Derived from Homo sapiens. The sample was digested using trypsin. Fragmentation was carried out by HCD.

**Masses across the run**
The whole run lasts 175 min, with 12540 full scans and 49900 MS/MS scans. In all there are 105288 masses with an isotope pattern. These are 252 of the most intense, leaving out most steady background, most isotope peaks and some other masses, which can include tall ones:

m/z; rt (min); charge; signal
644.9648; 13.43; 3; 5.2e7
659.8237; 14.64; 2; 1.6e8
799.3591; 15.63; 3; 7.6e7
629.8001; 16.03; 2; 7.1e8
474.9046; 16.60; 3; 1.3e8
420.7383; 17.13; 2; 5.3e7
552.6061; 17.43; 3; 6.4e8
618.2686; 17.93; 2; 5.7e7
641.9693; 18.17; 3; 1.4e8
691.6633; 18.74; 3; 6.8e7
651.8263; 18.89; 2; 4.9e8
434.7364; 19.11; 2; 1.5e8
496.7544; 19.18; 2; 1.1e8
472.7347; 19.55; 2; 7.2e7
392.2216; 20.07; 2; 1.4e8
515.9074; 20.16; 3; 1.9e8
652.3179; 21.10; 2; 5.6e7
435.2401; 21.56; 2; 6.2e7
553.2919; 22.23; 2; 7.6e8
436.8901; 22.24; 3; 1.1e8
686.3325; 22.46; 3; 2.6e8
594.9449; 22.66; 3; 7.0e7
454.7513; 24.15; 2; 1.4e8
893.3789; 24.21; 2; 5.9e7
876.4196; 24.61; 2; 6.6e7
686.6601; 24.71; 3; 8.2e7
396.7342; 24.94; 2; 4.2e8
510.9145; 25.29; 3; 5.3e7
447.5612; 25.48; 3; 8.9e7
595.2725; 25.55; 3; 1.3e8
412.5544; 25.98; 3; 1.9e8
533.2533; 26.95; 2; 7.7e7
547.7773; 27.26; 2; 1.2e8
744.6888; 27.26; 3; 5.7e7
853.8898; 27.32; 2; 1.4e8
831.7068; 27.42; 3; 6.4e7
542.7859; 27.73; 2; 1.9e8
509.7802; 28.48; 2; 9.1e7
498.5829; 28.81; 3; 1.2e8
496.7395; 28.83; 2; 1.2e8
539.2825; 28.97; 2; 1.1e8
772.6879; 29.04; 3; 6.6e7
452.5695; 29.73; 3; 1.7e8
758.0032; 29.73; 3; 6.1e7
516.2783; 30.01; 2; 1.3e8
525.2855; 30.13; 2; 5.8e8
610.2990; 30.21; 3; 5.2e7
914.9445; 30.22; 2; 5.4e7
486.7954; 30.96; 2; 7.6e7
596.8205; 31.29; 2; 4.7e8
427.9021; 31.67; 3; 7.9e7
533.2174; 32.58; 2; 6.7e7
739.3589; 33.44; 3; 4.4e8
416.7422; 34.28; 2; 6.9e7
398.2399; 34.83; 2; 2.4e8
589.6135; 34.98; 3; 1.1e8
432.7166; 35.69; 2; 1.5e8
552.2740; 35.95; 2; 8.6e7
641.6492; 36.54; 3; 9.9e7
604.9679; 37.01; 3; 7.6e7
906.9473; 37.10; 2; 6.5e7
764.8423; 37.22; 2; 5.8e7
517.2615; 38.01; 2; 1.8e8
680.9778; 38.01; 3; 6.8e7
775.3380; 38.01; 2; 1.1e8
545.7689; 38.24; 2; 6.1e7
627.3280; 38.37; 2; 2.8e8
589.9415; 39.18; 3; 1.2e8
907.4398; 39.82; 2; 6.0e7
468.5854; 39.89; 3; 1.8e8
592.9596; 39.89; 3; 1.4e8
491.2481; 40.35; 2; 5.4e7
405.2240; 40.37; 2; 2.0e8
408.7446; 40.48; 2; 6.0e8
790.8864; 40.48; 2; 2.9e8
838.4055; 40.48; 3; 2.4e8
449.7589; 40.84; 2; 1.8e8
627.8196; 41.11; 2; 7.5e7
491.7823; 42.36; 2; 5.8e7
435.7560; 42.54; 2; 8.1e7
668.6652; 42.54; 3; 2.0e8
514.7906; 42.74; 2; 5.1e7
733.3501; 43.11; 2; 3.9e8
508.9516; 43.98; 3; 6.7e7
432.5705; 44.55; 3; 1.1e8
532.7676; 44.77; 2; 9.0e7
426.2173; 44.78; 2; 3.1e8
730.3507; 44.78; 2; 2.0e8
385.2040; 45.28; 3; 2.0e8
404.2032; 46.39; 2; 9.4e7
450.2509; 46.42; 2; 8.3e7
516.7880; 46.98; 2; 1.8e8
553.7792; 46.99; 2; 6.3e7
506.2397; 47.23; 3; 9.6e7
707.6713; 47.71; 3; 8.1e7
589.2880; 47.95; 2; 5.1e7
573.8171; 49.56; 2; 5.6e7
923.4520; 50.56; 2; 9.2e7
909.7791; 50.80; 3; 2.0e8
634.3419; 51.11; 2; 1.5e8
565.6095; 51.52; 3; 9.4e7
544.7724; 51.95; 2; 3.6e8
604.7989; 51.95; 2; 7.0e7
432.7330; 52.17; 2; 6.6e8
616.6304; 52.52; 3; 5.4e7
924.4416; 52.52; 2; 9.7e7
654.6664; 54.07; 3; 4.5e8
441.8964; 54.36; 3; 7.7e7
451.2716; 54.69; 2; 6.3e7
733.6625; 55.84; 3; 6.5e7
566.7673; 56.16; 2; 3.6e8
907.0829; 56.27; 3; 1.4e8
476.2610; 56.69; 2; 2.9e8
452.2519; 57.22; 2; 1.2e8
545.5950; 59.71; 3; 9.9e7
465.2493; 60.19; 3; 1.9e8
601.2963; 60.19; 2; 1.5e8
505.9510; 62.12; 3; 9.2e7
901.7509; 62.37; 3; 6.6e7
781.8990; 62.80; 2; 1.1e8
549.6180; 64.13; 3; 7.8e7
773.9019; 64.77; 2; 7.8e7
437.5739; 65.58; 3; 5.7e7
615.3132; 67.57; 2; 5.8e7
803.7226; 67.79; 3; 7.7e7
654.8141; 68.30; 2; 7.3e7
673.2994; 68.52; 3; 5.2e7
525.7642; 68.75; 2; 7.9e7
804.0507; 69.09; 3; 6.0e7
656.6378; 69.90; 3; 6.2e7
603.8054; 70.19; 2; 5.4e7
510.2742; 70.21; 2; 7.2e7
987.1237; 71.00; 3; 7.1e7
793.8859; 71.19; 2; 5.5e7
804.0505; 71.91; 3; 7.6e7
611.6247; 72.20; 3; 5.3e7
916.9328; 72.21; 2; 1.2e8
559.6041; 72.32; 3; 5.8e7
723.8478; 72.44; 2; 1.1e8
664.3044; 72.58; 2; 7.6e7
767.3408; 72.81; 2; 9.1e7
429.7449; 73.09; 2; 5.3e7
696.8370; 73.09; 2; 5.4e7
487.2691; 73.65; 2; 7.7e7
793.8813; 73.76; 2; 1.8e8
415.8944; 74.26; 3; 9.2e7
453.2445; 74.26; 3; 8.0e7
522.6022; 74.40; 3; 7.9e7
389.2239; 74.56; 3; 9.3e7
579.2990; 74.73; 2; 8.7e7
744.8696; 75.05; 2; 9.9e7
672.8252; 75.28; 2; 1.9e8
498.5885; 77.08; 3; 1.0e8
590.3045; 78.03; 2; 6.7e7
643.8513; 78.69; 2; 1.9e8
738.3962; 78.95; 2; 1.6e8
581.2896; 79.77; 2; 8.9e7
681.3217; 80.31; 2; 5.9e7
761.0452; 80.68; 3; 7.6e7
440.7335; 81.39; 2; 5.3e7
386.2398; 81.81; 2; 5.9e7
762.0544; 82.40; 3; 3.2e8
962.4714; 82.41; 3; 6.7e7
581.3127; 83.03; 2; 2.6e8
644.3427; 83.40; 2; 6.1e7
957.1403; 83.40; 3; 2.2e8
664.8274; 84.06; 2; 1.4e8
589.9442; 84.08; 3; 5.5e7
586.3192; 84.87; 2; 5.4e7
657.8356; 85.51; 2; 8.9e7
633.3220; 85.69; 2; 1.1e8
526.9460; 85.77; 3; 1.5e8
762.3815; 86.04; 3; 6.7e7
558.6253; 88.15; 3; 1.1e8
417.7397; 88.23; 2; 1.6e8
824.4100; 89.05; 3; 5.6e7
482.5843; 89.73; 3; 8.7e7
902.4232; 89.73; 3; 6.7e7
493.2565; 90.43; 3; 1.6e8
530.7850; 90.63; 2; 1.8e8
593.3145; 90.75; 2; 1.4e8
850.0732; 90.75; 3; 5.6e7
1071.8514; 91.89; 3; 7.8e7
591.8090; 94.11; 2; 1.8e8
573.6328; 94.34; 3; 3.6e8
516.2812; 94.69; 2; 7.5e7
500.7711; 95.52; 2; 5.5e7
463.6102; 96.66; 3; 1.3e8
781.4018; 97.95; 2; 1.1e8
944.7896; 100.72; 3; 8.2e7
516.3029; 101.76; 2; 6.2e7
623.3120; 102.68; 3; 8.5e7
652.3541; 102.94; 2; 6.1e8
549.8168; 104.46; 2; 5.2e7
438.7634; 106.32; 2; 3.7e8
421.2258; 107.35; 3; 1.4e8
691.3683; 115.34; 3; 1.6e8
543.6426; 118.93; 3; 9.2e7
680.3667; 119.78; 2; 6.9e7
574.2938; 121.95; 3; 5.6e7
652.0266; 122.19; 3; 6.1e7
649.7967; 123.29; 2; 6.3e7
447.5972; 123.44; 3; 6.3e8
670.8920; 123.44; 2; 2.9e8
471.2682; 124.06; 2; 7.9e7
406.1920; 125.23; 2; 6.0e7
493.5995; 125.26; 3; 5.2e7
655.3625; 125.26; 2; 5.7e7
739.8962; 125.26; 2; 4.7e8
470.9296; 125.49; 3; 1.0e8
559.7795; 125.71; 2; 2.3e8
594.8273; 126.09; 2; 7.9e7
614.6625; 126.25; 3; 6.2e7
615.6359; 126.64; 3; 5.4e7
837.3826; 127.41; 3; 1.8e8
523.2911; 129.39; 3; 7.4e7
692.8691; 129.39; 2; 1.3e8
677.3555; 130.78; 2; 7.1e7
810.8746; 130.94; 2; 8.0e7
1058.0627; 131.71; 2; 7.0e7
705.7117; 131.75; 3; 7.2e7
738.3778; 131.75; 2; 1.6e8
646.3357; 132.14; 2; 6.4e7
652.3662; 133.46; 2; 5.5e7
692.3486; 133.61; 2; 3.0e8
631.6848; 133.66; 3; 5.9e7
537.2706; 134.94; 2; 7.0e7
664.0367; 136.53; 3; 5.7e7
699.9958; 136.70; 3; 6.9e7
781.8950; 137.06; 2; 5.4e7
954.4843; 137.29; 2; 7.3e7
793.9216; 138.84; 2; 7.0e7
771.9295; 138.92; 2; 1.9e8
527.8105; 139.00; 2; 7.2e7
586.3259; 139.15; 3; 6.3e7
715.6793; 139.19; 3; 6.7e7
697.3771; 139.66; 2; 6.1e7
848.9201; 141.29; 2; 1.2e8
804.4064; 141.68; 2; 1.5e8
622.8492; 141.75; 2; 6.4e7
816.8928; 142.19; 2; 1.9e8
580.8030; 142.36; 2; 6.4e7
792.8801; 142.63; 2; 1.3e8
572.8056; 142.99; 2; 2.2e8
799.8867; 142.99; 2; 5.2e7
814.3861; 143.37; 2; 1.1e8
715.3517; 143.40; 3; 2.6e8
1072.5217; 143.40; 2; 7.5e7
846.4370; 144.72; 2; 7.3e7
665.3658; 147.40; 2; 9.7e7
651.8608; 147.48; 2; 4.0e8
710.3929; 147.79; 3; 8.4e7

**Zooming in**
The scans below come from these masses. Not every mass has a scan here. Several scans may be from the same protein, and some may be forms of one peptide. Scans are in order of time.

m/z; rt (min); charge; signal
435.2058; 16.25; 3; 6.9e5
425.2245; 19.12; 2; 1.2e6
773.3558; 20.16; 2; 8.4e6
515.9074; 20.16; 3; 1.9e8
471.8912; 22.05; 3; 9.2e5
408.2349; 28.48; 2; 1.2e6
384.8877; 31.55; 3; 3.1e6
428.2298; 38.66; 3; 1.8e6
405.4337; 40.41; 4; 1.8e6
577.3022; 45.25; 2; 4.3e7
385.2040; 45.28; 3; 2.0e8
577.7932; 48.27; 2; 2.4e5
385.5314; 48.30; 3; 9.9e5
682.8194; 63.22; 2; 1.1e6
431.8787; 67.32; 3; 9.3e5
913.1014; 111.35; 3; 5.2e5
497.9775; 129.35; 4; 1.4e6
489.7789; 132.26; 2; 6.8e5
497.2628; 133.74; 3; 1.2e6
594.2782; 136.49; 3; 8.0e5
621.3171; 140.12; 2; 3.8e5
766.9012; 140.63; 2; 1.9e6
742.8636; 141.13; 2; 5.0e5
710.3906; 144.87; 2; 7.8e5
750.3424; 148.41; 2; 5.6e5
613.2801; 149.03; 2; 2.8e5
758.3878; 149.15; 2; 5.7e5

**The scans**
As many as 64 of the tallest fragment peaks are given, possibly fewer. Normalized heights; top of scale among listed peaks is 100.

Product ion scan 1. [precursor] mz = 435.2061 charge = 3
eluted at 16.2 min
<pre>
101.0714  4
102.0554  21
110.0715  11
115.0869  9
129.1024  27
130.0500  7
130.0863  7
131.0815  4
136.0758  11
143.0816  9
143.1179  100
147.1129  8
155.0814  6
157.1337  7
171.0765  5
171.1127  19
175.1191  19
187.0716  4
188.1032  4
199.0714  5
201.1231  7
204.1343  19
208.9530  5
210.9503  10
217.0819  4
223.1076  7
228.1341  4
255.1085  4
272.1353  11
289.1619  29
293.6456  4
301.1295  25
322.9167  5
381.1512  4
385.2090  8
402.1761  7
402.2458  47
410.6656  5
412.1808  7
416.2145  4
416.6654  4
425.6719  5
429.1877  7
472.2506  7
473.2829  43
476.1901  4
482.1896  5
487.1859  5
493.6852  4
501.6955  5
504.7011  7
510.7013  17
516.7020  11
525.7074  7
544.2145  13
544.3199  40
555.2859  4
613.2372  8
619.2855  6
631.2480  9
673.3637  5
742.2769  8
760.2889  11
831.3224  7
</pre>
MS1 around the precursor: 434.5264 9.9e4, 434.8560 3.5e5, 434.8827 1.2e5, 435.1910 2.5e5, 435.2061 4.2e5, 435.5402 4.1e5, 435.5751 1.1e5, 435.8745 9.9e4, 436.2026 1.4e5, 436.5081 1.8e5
Proposed peptides:
1. YHQDSEAAINR [0.99]
From: Ferritin heavy chain (FTH1, P02794)
Ion assignments:
mz,ion
101.07,Q immonium
102.06,E immonium
110.07,H immonium
115.09,internal AA-28
136.08,Y immonium
143.08,internal AA
175.12,y1
199.07,internal SE-18
217.08,internal SE
228.13,internal IN
272.14,y2-17
289.16,y2
301.13,b2
381.15,internal HQD
385.21,internal EAAI
402.25,y3
429.19,b3
473.28,y4
544.21,b4
544.32,y5
613.24,b5-18
631.25,b5
673.36,y6
742.28,b6-18
760.29,b6
831.32,b7

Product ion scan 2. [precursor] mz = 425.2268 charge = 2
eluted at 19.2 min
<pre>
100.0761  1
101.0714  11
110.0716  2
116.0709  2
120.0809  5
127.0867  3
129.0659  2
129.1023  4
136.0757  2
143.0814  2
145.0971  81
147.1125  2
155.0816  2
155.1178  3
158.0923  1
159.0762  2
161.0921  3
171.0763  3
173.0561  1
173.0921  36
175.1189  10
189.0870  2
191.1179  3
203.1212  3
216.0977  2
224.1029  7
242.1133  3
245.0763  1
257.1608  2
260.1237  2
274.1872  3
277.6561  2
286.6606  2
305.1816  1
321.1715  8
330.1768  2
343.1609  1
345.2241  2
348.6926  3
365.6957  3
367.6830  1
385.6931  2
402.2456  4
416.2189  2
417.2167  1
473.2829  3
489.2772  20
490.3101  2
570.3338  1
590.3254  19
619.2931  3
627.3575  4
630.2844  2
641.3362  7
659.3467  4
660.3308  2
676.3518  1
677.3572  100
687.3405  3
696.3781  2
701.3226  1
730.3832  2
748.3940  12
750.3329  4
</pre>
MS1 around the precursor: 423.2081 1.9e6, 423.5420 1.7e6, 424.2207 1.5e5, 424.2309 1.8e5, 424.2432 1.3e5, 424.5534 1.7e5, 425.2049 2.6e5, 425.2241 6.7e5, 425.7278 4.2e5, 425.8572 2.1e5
Proposed peptides:
1. TASTSQVR [0.90]
From: Ferritin heavy chain (FTH1, P02794)
Ion assignments:
mz,ion
101.07,Q immonium
145.10,a2
155.08,b2-18
158.09,y1-17
159.08,internal AS
161.09,internal ST-28
171.08,internal ST-18
173.09,b2
175.12,y1
189.09,internal ST
216.10,internal SQ
242.11,b3-18
257.16,y2-17
260.12,b3
274.19,y2
286.66,y5-18^2
330.18,y6-18^2
343.16,b4-18
365.70,y7-18^2
402.25,y3
416.22,precursor-18^2
489.28,y4
590.33,y5
659.35,y6-18
660.33,y6-17
677.36,y6
730.38,y7-18
748.39,y7

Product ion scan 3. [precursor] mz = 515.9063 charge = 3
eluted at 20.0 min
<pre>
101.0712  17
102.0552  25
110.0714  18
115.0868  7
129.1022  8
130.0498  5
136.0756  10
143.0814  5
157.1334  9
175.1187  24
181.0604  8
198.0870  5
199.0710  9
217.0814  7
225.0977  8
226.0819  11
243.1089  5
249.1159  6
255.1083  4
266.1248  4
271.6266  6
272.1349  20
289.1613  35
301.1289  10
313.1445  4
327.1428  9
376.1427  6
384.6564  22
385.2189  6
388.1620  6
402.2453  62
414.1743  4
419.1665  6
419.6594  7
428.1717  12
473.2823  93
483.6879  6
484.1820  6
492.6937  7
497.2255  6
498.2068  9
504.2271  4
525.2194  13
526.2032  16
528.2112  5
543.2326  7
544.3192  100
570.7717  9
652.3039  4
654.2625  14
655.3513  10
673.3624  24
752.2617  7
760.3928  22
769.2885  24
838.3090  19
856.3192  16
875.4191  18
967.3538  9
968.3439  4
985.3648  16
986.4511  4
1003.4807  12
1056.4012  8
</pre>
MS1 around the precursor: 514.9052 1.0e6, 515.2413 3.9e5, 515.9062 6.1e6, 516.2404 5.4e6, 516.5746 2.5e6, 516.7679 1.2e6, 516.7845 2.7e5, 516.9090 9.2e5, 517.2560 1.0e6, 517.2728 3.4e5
Against scan 1, the neutral mass is about 242.10 Da heavier. The peaks in common include that scan's y1, y2, y3, y4, y5 and y6. Shifted by that mass: scan 1's b2 to 543.23 (b4 here).
Proposed peptides:
1. QNYHQDSEAAINR [0.99]
From: Ferritin heavy chain (FTH1, P02794)
Ion assignments:
mz,ion
101.07,a1
102.06,E immonium
110.07,H immonium
115.09,internal AA-28
136.08,Y immonium
143.08,internal AA
175.12,y1
199.07,internal SE-18
217.08,internal SE
225.10,b2-18
226.08,b2-17
243.11,b2
266.12,internal HQ
272.13,y2-17
289.16,y2
301.13,internal YH
327.14,b5-18^2
384.66,b6-18^2
385.22,y3-17
388.16,b3-18
402.25,y3
428.17,b7-18^2
473.28,y4
492.69,b8-18^2
525.22,b4-18
526.20,b4-17
528.21,b9-18^2
543.23,b4
544.32,y5
570.77,y10^2
652.30,y11^2
654.26,b5-17
655.35,y6-18
673.36,y6
760.39,y7
769.29,b6-17
856.32,b7-17
875.42,y8
985.36,b8-17
986.45,y9-17
1003.48,y9
1056.40,b9-17

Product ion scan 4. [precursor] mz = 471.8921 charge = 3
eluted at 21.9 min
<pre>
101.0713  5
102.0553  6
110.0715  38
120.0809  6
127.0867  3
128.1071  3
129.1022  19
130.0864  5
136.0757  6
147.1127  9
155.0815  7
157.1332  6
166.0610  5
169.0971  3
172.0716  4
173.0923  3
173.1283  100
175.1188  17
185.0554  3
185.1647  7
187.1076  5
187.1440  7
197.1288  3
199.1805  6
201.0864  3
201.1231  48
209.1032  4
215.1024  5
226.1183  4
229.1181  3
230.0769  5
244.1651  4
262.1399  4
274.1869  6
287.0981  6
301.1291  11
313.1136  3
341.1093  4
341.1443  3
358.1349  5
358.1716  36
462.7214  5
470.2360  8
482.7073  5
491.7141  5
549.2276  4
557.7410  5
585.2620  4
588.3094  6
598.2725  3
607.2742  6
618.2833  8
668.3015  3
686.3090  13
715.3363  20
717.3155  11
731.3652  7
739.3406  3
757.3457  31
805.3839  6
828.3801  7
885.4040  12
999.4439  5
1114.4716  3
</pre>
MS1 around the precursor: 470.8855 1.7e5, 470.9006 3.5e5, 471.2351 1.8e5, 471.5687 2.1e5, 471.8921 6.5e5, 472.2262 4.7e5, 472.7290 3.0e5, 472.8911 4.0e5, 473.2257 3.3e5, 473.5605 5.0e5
Proposed peptides:
1. SLVDNGAATDHADK [0.99]
From: Protein TANC2 (TANC2, Q9HCD6)
Ion assignments:
mz,ion
110.07,H immonium
129.10,y1-18
130.09,y1-17
147.11,y1
155.08,internal AT-18
172.07,internal NG
173.09,internal AT
173.13,a2
187.11,internal VD-28
201.12,b2
209.10,internal HA
215.10,internal VD
230.08,internal DN
262.14,y2
287.10,internal DNG
358.13,internal DNGA
470.24,y4
491.71,y10-17^2
549.23,y11-17^2
557.74,y11^2
585.26,y5
598.27,y12-18^2
607.27,y12^2
668.30,y6-18
686.31,y6
739.34,y7-18
757.35,y7
828.38,y8
885.40,y9
999.44,y10
1114.47,y11

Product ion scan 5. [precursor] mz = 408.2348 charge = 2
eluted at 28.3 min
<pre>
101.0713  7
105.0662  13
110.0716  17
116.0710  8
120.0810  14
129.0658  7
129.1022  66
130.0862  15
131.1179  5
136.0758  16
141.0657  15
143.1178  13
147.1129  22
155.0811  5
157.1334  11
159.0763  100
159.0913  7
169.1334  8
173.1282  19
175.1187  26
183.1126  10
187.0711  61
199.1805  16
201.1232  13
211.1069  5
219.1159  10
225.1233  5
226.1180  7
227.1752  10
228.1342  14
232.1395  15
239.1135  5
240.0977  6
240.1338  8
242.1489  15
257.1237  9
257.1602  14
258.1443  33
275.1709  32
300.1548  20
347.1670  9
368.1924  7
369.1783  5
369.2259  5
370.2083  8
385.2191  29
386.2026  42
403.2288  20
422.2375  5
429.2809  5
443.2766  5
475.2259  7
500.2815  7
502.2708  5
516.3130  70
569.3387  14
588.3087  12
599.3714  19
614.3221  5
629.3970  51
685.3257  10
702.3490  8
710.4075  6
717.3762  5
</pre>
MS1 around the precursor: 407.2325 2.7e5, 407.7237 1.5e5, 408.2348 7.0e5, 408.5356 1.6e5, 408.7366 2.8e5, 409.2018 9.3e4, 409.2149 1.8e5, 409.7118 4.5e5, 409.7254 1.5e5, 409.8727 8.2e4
Proposed peptides:
1. DALLQQK [0.99]
From: Pyruvate dehydrogenase phosphatase regulatory subunit, mitochondrial (PDPR, Q8NCN5)
Ion assignments:
mz,ion
101.07,Q immonium
129.10,y1-18
130.09,y1-17
147.11,y1
159.08,a2
187.07,b2
199.18,internal LL-28
227.18,internal LL
242.15,internal LQ
257.12,internal QQ
257.16,y2-18
258.14,y2-17
275.17,y2
300.15,b3
370.21,internal LQQ
385.22,y3-18
386.20,y3-17
403.23,y3
516.31,y4
629.40,y5

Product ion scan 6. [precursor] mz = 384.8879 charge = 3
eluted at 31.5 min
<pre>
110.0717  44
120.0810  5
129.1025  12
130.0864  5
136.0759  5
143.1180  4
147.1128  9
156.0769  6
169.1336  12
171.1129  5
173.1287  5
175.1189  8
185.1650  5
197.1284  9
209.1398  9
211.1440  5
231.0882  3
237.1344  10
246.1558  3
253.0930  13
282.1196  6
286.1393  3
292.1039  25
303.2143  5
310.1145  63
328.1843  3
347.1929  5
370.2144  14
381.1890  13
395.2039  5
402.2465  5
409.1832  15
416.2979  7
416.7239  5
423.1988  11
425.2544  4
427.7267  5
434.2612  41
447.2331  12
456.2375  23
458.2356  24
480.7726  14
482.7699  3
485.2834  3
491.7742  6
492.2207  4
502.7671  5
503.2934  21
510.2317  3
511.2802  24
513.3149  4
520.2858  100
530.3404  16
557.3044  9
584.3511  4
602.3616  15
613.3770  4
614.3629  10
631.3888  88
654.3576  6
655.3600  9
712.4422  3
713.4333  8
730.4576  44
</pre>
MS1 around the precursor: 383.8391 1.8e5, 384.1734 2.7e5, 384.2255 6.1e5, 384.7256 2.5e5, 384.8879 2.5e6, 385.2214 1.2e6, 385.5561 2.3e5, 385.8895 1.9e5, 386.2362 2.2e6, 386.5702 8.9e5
Proposed peptides:
1. LGDHVTNLRK [0.99]
From: Ferritin heavy chain (FTH1, P02794)
Ion assignments:
mz,ion
110.07,H immonium
129.10,y1-18
130.09,y1-17
143.12,a2
147.11,y1
171.11,b2
209.14,internal HV-28
237.13,internal HV
253.09,internal DH
286.14,b3
303.21,y2
310.11,internal GDH
328.18,y8^3
347.19,y9^3
395.20,a4
409.18,internal GDHV
416.30,y3
416.72,b8-18^2
423.20,b4
425.25,y7-18^2
434.26,y7^2
482.77,y8-18^2
485.28,internal TNLR
491.77,y8^2
511.28,y9-18^2
513.31,y4-17
520.29,y9^2
530.34,y4
613.38,y5-18
614.36,y5-17
631.39,y5
712.44,y6-18
713.43,y6-17
730.46,y6

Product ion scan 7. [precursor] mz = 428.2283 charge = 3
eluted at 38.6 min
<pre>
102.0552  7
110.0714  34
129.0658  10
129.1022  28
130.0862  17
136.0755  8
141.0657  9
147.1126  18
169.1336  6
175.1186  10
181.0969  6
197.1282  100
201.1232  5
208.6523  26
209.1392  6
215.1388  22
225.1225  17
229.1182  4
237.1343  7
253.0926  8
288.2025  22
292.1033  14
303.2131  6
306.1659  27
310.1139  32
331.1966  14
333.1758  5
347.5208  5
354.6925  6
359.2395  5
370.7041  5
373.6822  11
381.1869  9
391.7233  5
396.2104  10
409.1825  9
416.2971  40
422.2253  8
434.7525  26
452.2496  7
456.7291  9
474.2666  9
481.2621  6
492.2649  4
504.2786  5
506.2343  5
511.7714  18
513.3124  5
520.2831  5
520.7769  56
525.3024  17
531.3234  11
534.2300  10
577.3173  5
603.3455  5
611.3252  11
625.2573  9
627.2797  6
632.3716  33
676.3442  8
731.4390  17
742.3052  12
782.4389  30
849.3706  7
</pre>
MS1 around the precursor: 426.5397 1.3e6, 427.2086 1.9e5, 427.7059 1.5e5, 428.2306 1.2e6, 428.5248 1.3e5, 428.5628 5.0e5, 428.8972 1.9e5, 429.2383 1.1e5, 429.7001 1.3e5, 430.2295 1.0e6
Relative to scan 6, this peptide measures about 130.02 Da heavier. Shared peaks include scan 6's y1, y2 and y3.
Proposed peptides:
1. ELGDHVTN(deam)LRK [0.99]
From: Ferritin heavy chain (FTH1, P02794)
Ion assignments:
mz,ion
102.06,a1
110.07,H immonium
129.10,y1-18
130.09,y1-17
147.11,y1
201.12,internal VT
208.65,y3^2
209.14,internal HV-28
215.14,a2
225.12,b2-18
229.12,internal N(deam)L
237.13,internal HV
253.09,internal DH
303.21,y2
310.11,internal GDH
347.52,y9^3
409.18,internal GDHV
416.30,y3
422.23,precursor-18^3
434.75,y7^2
492.26,y8^2
511.77,y9-18^2
513.31,y4-18
520.78,y9^2
531.32,y4
534.23,b5-18
577.32,y10^2
632.37,y5
731.44,y6
849.37,b8-18

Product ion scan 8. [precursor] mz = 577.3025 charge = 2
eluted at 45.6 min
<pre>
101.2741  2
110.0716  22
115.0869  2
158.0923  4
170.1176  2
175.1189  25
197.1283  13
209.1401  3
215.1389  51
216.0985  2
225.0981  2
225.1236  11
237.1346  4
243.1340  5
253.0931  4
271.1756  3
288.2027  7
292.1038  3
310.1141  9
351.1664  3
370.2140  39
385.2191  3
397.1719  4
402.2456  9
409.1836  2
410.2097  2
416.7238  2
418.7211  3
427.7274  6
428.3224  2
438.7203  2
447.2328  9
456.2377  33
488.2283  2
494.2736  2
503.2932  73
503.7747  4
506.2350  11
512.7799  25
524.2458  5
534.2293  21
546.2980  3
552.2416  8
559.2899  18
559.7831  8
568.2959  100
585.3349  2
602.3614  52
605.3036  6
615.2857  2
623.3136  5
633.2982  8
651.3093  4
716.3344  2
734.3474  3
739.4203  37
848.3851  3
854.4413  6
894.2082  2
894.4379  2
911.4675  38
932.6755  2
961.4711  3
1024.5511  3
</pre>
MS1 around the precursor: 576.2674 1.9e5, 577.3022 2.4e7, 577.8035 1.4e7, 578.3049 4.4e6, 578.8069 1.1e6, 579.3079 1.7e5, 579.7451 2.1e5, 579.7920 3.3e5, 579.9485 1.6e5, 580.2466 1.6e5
Relative to scan 7, this peptide measures about 129.07 Da lighter. Shifted by that mass, divided by the ion's charge: scan 7's y4 to 402.25 (y3 here), y5 to 503.29 (y4 here), y6 to 602.36 (y5 here), y7^2 to 370.21 (y6^2 here), y8^2 to 427.73 (y7^2 here).
Proposed peptides:
1. ELGDHVTNLR [0.99]
From: Ferritin heavy chain (FTH1, P02794)
Ion assignments:
mz,ion
110.07,H immonium
158.09,y1-17
175.12,y1
209.14,internal HV-28
215.14,a2
216.10,internal TN
225.10,internal DH-28
225.12,b2-18
237.13,internal HV
243.13,b2
253.09,internal DH
271.18,y2-17
288.20,y2
310.11,internal GDH
370.21,y6^2
385.22,y3-17
397.17,b4-18
402.25,y3
409.18,internal GDHV
418.72,y7-18^2
427.73,y7^2
447.23,y8-18^2
456.24,y8^2
503.29,y4
503.77,y9-18^2
512.78,y9^2
524.25,a5
534.23,b5-18
552.24,b5
568.30,precursor-18^2
585.33,y5-17
602.36,y5
623.31,a6
633.30,b6-18
651.31,b6
734.35,b7-18
739.42,y6
848.39,b8-18
854.44,y7
894.44,y8-17
911.47,y8
961.47,b9-18
1024.55,y9

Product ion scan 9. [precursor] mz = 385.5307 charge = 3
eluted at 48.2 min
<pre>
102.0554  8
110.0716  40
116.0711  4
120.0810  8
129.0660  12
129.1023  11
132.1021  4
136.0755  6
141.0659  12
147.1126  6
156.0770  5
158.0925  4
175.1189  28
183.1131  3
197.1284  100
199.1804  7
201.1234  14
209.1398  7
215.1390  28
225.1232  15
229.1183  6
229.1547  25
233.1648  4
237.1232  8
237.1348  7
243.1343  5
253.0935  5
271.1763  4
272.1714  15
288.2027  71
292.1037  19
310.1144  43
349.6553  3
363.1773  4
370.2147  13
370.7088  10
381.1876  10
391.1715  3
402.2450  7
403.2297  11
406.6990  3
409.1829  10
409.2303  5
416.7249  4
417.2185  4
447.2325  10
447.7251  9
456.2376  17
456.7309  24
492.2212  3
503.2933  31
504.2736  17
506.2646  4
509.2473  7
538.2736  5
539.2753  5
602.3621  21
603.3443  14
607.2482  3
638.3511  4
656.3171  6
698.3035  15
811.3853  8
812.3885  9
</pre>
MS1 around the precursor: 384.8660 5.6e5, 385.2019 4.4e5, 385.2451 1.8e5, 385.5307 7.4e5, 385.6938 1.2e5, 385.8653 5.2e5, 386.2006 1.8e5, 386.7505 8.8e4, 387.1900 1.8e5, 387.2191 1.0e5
Relative to scan 8, the neutral mass is about 0.98 Da heavier. Shared peaks include that scan's b2, y1 and y2. Shifted by that mass, divided by the ion's charge: scan 8's y3 to 403.23, y4 to 504.27, y5 to 603.34, y6^2 to 370.71, y8^2 to 456.73.
Proposed peptides:
1. ELGDHVTN(deam)LR [0.95]
From: Ferritin heavy chain (FTH1, P02794)
Ion assignments:
mz,ion
102.06,a1
110.07,H immonium
158.09,y1-17
175.12,y1
215.14,a2
225.12,b2-18
243.13,b2
271.18,y2-17
288.20,y2
310.11,internal GDH
370.71,y6^2
403.23,y3
409.18,internal GDHV
447.73,y8-18^2
456.73,y8^2
504.27,y4
603.34,y5

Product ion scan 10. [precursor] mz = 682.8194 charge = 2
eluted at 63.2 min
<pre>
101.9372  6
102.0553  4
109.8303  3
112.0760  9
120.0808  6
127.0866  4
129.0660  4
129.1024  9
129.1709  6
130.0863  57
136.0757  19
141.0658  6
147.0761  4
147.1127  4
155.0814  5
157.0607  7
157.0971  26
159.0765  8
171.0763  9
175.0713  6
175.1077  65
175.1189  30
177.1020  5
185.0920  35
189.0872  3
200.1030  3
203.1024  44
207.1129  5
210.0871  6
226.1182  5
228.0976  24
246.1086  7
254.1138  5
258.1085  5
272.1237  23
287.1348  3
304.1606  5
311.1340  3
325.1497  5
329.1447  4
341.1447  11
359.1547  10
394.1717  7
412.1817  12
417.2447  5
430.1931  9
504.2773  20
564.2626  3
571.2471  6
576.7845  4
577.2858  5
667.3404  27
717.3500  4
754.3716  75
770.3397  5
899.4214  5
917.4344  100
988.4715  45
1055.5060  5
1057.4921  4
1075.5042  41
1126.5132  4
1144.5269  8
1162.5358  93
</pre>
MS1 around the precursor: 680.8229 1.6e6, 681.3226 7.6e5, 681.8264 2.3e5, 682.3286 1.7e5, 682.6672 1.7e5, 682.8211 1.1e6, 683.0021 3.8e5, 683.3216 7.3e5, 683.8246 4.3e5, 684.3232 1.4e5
Proposed peptides:
1. TTSSAYSYSLER [0.99]
From: Pyruvate dehydrogenase phosphatase regulatory subunit, mitochondrial (PDPR, Q8NCN5)
Ion assignments:
mz,ion
102.06,E immonium
136.08,Y immonium
141.07,internal SA-18
147.08,internal SS-28
157.06,internal SS-18
159.08,internal SA
171.08,internal TS-18
175.07,internal SS
175.11,a2
175.12,y1
185.09,b2-18
189.09,internal TS
203.10,b2
228.10,internal SSA-18
246.11,internal SSA
272.12,b3-18
287.13,y2-17
304.16,y2
359.15,b4-18
417.24,y3
430.19,b5-18
504.28,y4
667.34,y5
754.37,y6
899.42,y7-18
917.43,y7
988.47,y8
1057.49,y9-18
1075.50,y9
1144.53,y10-18
1162.54,y10

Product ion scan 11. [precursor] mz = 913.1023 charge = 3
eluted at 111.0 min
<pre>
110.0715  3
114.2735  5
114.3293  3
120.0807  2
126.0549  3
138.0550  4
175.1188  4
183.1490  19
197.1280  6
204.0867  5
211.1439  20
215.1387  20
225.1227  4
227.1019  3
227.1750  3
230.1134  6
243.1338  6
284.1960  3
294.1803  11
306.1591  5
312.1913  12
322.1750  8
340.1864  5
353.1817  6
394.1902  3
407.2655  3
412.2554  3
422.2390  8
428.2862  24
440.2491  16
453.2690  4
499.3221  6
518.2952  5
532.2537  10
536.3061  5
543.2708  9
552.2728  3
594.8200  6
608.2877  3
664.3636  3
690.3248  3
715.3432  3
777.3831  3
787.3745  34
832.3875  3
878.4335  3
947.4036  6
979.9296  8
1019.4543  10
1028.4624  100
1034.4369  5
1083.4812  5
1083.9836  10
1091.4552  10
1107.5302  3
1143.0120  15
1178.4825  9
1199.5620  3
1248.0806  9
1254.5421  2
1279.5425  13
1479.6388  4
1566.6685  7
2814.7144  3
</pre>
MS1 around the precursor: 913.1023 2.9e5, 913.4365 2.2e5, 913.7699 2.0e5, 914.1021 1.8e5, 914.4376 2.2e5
Proposed peptides:
1. ELPLTQPPSAHSSITSGSC(cam)PGTPEMR [0.99]
From: Protein TANC2 (TANC2, Q9HCD6)
Ion assignments:
mz,ion
110.07,H immonium
175.12,y1
183.15,internal LP-28
211.14,internal LP
215.14,a2
225.12,b2-18
227.10,internal PE
230.11,internal TQ
243.13,b2
306.16,y2
312.19,a3
322.18,b3-18
340.19,b3
353.18,internal PPSA
394.19,y7^2
440.25,internal PLTQ
453.27,b4
532.25,y4
536.31,b5-18
664.36,b6-18
690.32,y6
787.37,y7
832.39,y24^3
947.40,y8
979.93,y19^2
1019.45,y20-18^2
1028.46,y20^2
1034.44,y9
1083.48,y21-18^2
1083.98,y21-17^2
1091.46,y10
1143.01,y22^2
1178.48,y11
1199.56,y23^2
1248.08,y24^2
1279.54,y12
1479.64,y14
1566.67,y15

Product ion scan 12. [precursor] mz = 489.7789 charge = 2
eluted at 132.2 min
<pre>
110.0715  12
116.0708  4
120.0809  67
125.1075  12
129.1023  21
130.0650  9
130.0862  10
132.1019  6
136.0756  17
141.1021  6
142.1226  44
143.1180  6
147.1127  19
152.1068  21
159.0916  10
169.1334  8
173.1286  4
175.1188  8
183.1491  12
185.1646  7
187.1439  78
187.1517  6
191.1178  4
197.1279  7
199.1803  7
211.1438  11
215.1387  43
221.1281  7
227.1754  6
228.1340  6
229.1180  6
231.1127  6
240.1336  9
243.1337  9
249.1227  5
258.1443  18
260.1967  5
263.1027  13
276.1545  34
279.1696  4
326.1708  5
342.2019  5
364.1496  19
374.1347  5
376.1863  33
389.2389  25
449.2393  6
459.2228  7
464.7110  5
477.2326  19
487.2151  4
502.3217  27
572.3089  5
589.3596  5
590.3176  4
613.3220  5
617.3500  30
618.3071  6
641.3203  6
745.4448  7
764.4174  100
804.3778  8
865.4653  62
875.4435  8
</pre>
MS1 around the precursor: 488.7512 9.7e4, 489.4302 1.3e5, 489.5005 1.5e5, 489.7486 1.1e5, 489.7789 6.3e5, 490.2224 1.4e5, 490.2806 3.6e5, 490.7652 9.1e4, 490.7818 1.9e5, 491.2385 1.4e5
Proposed peptides:
1. LTFDLIEK [0.99]
From: Protein TANC2 (TANC2, Q9HCD6)
Ion assignments:
mz,ion
120.08,F immonium
129.10,y1-18
130.09,y1-17
147.11,y1
187.14,a2
197.13,b2-18
199.18,internal LI-28
215.14,b2
221.13,internal TF-28
227.18,internal LI
229.12,internal DL
231.11,internal TF-18
243.13,internal IE
249.12,internal TF
258.14,y2-18
263.10,internal FD
276.15,y2
342.20,internal DLI
364.15,internal TFD
376.19,internal FDL
389.24,y3
449.24,a4
459.22,b4-18
477.23,b4
502.32,y4
572.31,b5-18
590.32,b5
617.35,y5
764.42,y6
865.47,y7

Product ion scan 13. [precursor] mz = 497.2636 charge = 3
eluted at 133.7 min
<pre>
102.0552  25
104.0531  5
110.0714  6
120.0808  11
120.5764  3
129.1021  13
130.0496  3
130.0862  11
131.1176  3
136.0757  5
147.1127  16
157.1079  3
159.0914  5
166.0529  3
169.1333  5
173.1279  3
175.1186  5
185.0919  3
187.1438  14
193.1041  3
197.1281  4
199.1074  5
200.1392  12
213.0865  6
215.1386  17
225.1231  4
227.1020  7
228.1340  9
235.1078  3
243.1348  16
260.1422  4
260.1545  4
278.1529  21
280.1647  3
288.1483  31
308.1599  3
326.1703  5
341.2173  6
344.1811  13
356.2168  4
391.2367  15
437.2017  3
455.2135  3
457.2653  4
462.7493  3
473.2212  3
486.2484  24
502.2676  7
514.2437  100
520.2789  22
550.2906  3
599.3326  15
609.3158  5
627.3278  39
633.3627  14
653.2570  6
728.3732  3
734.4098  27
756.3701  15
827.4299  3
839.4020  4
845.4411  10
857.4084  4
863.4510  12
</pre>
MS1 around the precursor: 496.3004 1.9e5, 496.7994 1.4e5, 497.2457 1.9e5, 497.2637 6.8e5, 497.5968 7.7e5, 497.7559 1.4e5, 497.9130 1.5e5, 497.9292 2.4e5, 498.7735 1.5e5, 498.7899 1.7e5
Proposed peptides:
1. RMPELETLEIMK [0.99]
From: Pyruvate dehydrogenase phosphatase regulatory subunit, mitochondrial (PDPR, Q8NCN5)
Ion assignments:
mz,ion
102.06,E immonium
104.05,M immonium
129.10,y1-18
130.09,y1-17
147.11,y1
187.14,internal TL-28
193.10,b3^2
197.13,internal TL-18
199.11,internal PE-28
215.14,internal TL
225.12,internal EL-18
227.10,internal PE
243.13,internal EL
260.14,y2-18
260.15,a2
278.15,y2
288.15,b2
326.17,internal LET-18
344.18,internal LET
356.22,internal LEI
391.24,y3
457.27,internal LETL
473.22,internal ELET
486.25,a4
502.27,y4-18
514.24,b4
520.28,y4
599.33,a5
609.32,b5-18
627.33,b5
633.36,y5
728.37,a6
734.41,y6
756.37,b6
839.40,b7-18
845.44,y7-18
863.45,y7

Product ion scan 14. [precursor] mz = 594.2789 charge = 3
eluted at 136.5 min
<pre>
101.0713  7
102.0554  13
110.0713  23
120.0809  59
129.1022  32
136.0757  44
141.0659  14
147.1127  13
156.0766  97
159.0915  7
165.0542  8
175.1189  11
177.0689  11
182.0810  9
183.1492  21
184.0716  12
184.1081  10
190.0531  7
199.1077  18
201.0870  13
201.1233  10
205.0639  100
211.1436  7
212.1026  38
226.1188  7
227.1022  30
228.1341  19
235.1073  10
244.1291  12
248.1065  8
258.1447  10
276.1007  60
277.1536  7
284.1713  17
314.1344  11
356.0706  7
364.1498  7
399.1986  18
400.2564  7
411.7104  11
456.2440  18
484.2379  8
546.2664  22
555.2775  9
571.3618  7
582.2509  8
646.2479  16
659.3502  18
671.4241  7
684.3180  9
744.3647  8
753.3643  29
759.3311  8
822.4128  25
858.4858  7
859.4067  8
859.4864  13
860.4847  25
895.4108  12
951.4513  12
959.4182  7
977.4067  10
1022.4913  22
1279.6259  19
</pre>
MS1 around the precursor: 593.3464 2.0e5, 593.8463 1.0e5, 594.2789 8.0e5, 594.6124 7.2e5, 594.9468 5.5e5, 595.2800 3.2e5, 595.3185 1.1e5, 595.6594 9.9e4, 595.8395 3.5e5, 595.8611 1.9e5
Proposed peptides:
1. M(ox)GAPESGLAEYLFDKH [0.99]
From: Ferritin heavy chain (FTH1, P02794)
Ion assignments:
mz,ion
102.06,E immonium
110.07,H immonium
120.08,F immonium
136.08,Y immonium
141.07,b2-64
156.08,y1
177.07,a2
199.11,internal PE-28
201.09,internal AE
205.06,b2
212.10,b3-64
226.12,internal GAP
227.10,internal PE
244.13,internal DK
248.11,a3
258.14,internal SGL
276.10,b3
277.15,internal YL
284.17,y2
314.13,internal PES
364.15,internal AEY
399.20,y3
411.71,y6^2
484.24,internal PESGL
546.27,y4
555.28,internal PESGLA
582.25,b7-64
646.25,b7
659.35,y5
744.36,y13-18^2
753.36,y13^2
759.33,b8
822.41,y6
895.41,b10-64
951.45,y7
959.42,b10
1022.49,y8
1279.63,y11

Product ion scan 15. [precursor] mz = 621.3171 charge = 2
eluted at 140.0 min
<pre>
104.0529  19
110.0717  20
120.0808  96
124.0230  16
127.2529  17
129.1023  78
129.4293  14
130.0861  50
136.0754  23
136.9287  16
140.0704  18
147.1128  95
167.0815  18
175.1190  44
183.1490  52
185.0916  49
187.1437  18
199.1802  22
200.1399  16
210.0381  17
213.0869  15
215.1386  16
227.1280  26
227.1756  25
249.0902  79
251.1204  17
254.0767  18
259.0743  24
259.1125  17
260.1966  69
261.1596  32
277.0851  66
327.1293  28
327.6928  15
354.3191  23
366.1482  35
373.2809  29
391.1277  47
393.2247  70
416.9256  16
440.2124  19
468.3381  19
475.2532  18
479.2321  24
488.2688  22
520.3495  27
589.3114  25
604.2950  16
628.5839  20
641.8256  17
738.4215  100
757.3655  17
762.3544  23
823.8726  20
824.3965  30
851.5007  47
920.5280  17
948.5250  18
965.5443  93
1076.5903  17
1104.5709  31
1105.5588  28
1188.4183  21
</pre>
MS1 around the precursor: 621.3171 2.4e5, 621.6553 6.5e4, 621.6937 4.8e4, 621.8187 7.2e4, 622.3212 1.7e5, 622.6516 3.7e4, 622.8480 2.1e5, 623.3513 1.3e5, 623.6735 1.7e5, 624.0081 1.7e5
Proposed peptides:
1. M(ox)ENLSMFLIK [0.99]
From: Protein TANC2 (TANC2, Q9HCD6)
Ion assignments:
mz,ion
104.05,M immonium
120.08,F immonium
129.10,y1-18
130.09,y1-17
147.11,y1
199.18,internal LI-28
213.09,b2-64
227.18,internal LI
249.09,a2
259.07,b2-18
260.20,y2
261.16,internal FL
277.09,b2
327.13,b3-64
366.15,internal SMF
373.28,y3
391.13,b3
440.21,b4-64
479.23,internal LSMF
520.35,y4
738.42,y6
851.50,y7
948.53,y8-17
965.54,y8

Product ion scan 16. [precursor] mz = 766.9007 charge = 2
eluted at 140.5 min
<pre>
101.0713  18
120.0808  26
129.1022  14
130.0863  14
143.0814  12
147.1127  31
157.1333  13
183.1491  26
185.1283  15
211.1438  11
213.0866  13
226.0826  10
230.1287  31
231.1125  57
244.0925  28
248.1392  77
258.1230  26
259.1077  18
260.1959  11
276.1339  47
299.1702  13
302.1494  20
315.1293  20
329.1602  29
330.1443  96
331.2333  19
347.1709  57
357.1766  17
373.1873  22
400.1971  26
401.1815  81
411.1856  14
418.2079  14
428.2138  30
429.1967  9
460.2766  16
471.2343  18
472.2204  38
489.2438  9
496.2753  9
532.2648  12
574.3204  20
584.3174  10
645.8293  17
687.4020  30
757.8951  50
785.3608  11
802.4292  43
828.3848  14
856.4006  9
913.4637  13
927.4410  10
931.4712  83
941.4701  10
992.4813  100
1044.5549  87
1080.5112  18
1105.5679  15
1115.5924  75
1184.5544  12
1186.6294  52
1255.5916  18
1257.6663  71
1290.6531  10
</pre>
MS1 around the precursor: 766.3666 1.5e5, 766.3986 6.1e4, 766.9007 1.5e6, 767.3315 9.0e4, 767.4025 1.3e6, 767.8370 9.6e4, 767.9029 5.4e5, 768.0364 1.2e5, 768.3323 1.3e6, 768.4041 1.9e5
Proposed peptides:
1. QFAAALEDLNEAIK [0.99]
From: Protein TANC2 (TANC2, Q9HCD6)
Ion assignments:
mz,ion
101.07,a1
120.08,F immonium
129.10,y1-18
130.09,y1-17
143.08,internal AA
147.11,y1
157.13,internal AL-28
185.13,internal AL
226.08,internal NE-18
244.09,internal NE
248.14,a2
258.12,b2-18
259.11,b2-17
260.20,y2
276.13,b2
315.13,internal NEA
329.16,b3-18
330.14,b3-17
331.23,y3
347.17,b3
357.18,internal LNE
400.20,b4-18
401.18,b4-17
418.21,b4
428.21,internal LNEA
429.20,internal ALED
460.28,y4
471.23,b5-18
472.22,b5-17
489.24,b5
574.32,y5
584.32,b6-18
687.40,y6
757.90,precursor-18^2
802.43,y7
828.38,b8-18
913.46,y8-18
931.47,y8
941.47,b9-18
1044.55,y9
1115.59,y10
1184.55,b11-18
1186.63,y11
1255.59,b12-18
1257.67,y12

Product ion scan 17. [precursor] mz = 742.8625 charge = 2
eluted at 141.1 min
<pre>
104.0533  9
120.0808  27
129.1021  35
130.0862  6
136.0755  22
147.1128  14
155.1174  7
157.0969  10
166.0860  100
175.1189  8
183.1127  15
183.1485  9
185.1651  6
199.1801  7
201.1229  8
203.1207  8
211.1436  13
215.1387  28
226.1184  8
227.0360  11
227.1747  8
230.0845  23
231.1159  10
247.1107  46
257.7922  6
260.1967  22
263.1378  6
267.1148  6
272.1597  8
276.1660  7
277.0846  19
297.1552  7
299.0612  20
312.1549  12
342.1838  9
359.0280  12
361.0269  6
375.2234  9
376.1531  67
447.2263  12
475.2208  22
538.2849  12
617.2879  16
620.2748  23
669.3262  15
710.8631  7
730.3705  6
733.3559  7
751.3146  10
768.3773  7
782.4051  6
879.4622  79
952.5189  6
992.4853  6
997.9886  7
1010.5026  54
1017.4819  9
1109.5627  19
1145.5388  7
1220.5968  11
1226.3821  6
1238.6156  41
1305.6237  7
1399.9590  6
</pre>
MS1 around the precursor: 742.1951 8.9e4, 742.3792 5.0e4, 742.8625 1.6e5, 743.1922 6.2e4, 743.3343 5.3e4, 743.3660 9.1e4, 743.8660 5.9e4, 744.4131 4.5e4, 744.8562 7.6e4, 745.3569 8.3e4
Proposed peptides:
1. VM(ox)EVMPLMYDLK [0.99]
From: Pyruvate dehydrogenase phosphatase regulatory subunit, mitochondrial (PDPR, Q8NCN5)
Ion assignments:
mz,ion
104.05,M immonium
129.10,y1-18
130.09,y1-17
136.08,Y immonium
147.11,y1
183.11,b2-64
183.15,internal PL-28
203.12,internal VM-28
211.14,internal PL
231.12,internal VM
247.11,b2
260.20,y2
277.08,internal M(ox)E
312.15,b3-64
342.18,internal MPL
375.22,y3
376.15,b3
447.23,a4
475.22,b4
538.28,y4
620.27,internal PLMYD
669.33,y5
710.86,precursor-64^2
733.36,internal PLMYDL
782.41,y6
879.46,y7
992.49,y8-18
1010.50,y8
1109.56,y9
1220.60,y10-18
1238.62,y10

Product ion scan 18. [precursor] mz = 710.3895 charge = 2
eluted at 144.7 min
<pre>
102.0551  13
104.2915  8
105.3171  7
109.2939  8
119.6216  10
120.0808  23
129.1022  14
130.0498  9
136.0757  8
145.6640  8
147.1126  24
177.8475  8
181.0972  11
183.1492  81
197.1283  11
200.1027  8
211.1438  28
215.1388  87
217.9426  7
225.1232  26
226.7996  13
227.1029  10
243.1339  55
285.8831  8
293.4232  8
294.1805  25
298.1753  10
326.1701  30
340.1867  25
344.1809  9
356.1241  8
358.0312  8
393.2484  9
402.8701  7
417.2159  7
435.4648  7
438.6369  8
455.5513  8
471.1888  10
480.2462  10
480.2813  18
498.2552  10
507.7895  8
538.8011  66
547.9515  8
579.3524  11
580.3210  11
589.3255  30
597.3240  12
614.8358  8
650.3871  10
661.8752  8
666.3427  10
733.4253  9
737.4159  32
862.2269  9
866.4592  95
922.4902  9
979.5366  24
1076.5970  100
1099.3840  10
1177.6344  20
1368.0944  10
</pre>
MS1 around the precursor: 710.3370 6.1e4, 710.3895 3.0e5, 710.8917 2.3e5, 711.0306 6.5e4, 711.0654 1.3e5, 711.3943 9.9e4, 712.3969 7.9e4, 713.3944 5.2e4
Proposed peptides:
1. ELTPIESAVSVFK [0.99]
From: NADH dehydrogenase [ubiquinone] iron-sulfur protein 3, mitochondrial (NDUFS3, O75489)
Ion assignments:
mz,ion
102.06,a1
120.08,F immonium
129.10,y1-18
147.11,y1
183.15,internal PI-28
211.14,internal PI
215.14,a2
225.12,b2-18
243.13,b2
294.18,y2
326.17,b3-18
340.19,internal PIE
344.18,b3
393.25,y3
480.28,y4
498.26,internal PIESA
538.80,y10^2
579.35,y5
580.32,y11-18^2
589.33,y11^2
597.32,internal PIESAV
650.39,y6
737.42,y7
866.46,y8
922.49,b9-18
979.54,y9
1076.60,y10
1177.63,y11

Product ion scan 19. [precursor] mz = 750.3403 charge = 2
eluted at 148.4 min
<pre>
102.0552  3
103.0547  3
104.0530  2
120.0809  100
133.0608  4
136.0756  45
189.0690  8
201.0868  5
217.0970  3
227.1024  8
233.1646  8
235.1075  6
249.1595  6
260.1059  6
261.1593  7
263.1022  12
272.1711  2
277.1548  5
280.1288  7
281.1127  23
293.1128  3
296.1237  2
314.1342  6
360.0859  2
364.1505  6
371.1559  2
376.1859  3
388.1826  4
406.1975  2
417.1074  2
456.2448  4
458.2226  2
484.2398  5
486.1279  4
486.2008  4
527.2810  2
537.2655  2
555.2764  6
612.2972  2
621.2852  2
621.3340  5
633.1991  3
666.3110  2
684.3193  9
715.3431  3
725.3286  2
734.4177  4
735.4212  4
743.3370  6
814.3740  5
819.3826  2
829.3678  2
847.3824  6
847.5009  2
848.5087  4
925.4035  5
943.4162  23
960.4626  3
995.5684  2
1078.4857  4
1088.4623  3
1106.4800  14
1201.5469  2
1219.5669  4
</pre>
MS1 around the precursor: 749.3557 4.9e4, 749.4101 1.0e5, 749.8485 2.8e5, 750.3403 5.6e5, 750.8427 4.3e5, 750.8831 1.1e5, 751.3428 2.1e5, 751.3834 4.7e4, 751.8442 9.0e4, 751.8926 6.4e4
Proposed peptides:
1. MGAPESGLAEYLFD [0.99]
From: Ferritin heavy chain (FTH1, P02794)
Ion assignments:
mz,ion
102.06,E immonium
104.05,M immonium
120.08,F immonium
136.08,Y immonium
189.07,b2
201.09,internal AE
227.10,internal PE
233.16,internal LF-28
249.16,internal YL-28
260.11,b3
261.16,internal LF
263.10,y2-18
277.15,internal YL
281.11,y2
293.11,internal EY
296.12,internal PES-18
314.13,internal PES
364.15,internal AEY
371.16,internal PESG
376.19,y3-18
406.20,internal EYL
484.24,internal PESGL
486.20,b5
555.28,internal PESGLA
715.34,a8
725.33,b8-18
743.34,b8
814.37,b9
925.40,b10-18
943.42,b10
1078.49,a11
1088.46,b11-18
1106.48,b11
1201.55,b12-18
1219.57,b12

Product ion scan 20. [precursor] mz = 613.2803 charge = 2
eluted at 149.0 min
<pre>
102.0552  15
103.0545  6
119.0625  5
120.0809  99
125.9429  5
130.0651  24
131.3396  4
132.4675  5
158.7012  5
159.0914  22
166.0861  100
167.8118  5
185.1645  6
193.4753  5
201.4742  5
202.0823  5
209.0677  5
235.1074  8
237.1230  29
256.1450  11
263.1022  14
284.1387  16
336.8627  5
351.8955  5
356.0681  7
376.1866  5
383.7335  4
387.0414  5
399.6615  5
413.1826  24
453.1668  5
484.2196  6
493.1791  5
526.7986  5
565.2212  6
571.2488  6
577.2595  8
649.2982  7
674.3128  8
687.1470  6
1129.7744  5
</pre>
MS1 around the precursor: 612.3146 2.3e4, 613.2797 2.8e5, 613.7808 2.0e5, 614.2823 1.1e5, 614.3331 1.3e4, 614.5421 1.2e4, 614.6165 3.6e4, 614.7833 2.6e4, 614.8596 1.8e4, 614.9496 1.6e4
Proposed peptides:
1. FDLNSPWEAF [0.99]
From: NADH dehydrogenase [ubiquinone] iron-sulfur protein 3, mitochondrial (NDUFS3, O75489)
Ion assignments:
mz,ion
102.06,E immonium
120.08,F immonium
159.09,W immonium
166.09,y1
202.08,internal NS
235.11,a2
237.12,y2
256.15,internal PW-28
263.10,b2
284.14,internal PW
376.19,b3
413.18,internal PWE
484.22,internal PWEA
577.26,b5
649.30,y5
674.31,b6

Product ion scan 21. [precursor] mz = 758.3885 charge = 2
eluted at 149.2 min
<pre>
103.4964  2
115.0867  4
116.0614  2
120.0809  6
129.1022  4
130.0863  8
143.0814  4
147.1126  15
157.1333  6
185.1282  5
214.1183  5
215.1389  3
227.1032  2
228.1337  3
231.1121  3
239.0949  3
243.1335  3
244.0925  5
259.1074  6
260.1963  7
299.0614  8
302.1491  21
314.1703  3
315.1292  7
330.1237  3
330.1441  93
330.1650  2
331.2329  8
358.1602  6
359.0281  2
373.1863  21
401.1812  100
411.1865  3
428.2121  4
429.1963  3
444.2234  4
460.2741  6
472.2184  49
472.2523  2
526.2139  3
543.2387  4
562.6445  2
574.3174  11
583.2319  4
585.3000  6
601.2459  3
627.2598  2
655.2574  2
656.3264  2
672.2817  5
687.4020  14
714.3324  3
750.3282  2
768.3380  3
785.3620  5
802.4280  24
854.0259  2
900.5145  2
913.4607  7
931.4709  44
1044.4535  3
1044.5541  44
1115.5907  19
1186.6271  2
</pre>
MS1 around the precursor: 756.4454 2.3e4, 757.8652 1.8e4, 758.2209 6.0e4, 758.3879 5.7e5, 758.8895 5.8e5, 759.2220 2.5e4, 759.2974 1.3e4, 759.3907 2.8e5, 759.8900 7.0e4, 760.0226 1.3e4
Relative to scan 16, the neutral mass is about 17.02 Da lighter. Recurring here: scan 16's y4, y5, y6, y7, y8, y9, y10 and y11. Shifted by that mass: scan 16's b2 to 259.11, b3 to 330.14, b4 to 401.18, b5 to 472.22.
Proposed peptides:
1. (pyro)-QFAAALEDLNEAIK [0.99]
From: Protein TANC2 (TANC2, Q9HCD6)
Ion assignments:
mz,ion
115.09,internal AA-28
120.08,F immonium
129.10,y1-18
130.09,y1-17
143.08,internal AA
147.11,y1
157.13,internal AL-28
185.13,internal AL
214.12,internal AAA
215.14,internal LE-28
228.13,internal LN
231.11,a2
243.13,internal LE
244.09,internal NE
259.11,b2
260.20,y2
302.15,a3
314.17,internal ALE
315.13,internal NEA
330.14,b3
331.23,y3
358.16,internal LED
373.19,a4
401.18,b4
428.21,internal LNEA
429.20,internal ALED
444.22,a5
460.27,y4
472.22,b5
574.32,y5
585.30,b6
687.40,y6
802.43,y7
913.46,y8-18
931.47,y8
1044.55,y9
1115.59,y10
1186.63,y11

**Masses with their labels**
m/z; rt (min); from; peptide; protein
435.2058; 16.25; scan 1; YHQDSEAAINR; FTH1
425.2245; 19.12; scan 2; TASTSQVR; FTH1
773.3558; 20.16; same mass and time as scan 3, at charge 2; QNYHQDSEAAINR; FTH1
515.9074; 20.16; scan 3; QNYHQDSEAAINR; FTH1
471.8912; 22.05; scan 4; SLVDNGAATDHADK; TANC2
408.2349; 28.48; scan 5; DALLQQK; PDPR
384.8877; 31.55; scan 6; LGDHVTNLRK; FTH1
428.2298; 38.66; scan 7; ELGDHVTN(deam)LRK; FTH1
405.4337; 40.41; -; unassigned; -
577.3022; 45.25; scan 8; ELGDHVTNLR; FTH1
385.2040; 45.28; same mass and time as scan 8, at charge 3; ELGDHVTNLR; FTH1
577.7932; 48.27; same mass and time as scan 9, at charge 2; ELGDHVTN(deam)LR; FTH1
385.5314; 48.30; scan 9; ELGDHVTN(deam)LR; FTH1
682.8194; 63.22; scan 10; TTSSAYSYSLER; PDPR
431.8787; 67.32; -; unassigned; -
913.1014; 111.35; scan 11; ELPLTQPPSAHSSITSGSC(cam)PGTPEMR; TANC2
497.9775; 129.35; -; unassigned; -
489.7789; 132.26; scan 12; LTFDLIEK; TANC2
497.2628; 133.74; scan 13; RMPELETLEIMK; PDPR
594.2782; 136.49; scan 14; M(ox)GAPESGLAEYLFDKH; FTH1
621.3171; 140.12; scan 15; M(ox)ENLSMFLIK; TANC2
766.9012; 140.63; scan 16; QFAAALEDLNEAIK; TANC2
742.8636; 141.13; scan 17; VM(ox)EVMPLMYDLK; PDPR
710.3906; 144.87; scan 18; ELTPIESAVSVFK; NDUFS3
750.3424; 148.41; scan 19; MGAPESGLAEYLFD; FTH1
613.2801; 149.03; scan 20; FDLNSPWEAF; NDUFS3
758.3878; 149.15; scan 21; (pyro)-QFAAALEDLNEAIK; TANC2

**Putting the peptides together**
- Scans 1, 2, 3, 6, 7, 8, 9, 14 and 19: 8 peptides of Ferritin heavy chain (FTH1, P02794). These scans cover residues 3-23 and 148-174 of its 183 residues.
- Scans 4, 11, 12, 15, 16 and 21: 5 peptides of Protein TANC2 (TANC2, Q9HCD6). These scans cover residues 413-438, 659-666, 745-754, 1151-1164 and 1340-1353 of its 1990 residues.
- Scans 5, 10, 13 and 17: 4 peptides of Pyruvate dehydrogenase phosphatase regulatory subunit, mitochondrial (PDPR, Q8NCN5). These scans cover residues 342-353, 434-445, 753-759 and 799-810 of its 879 residues.
- Scans 18 and 20: 2 peptides of NADH dehydrogenase [ubiquinone] iron-sulfur protein 3, mitochondrial (NDUFS3, O75489). These scans cover residues 149-161 and 233-242 of its 264 residues.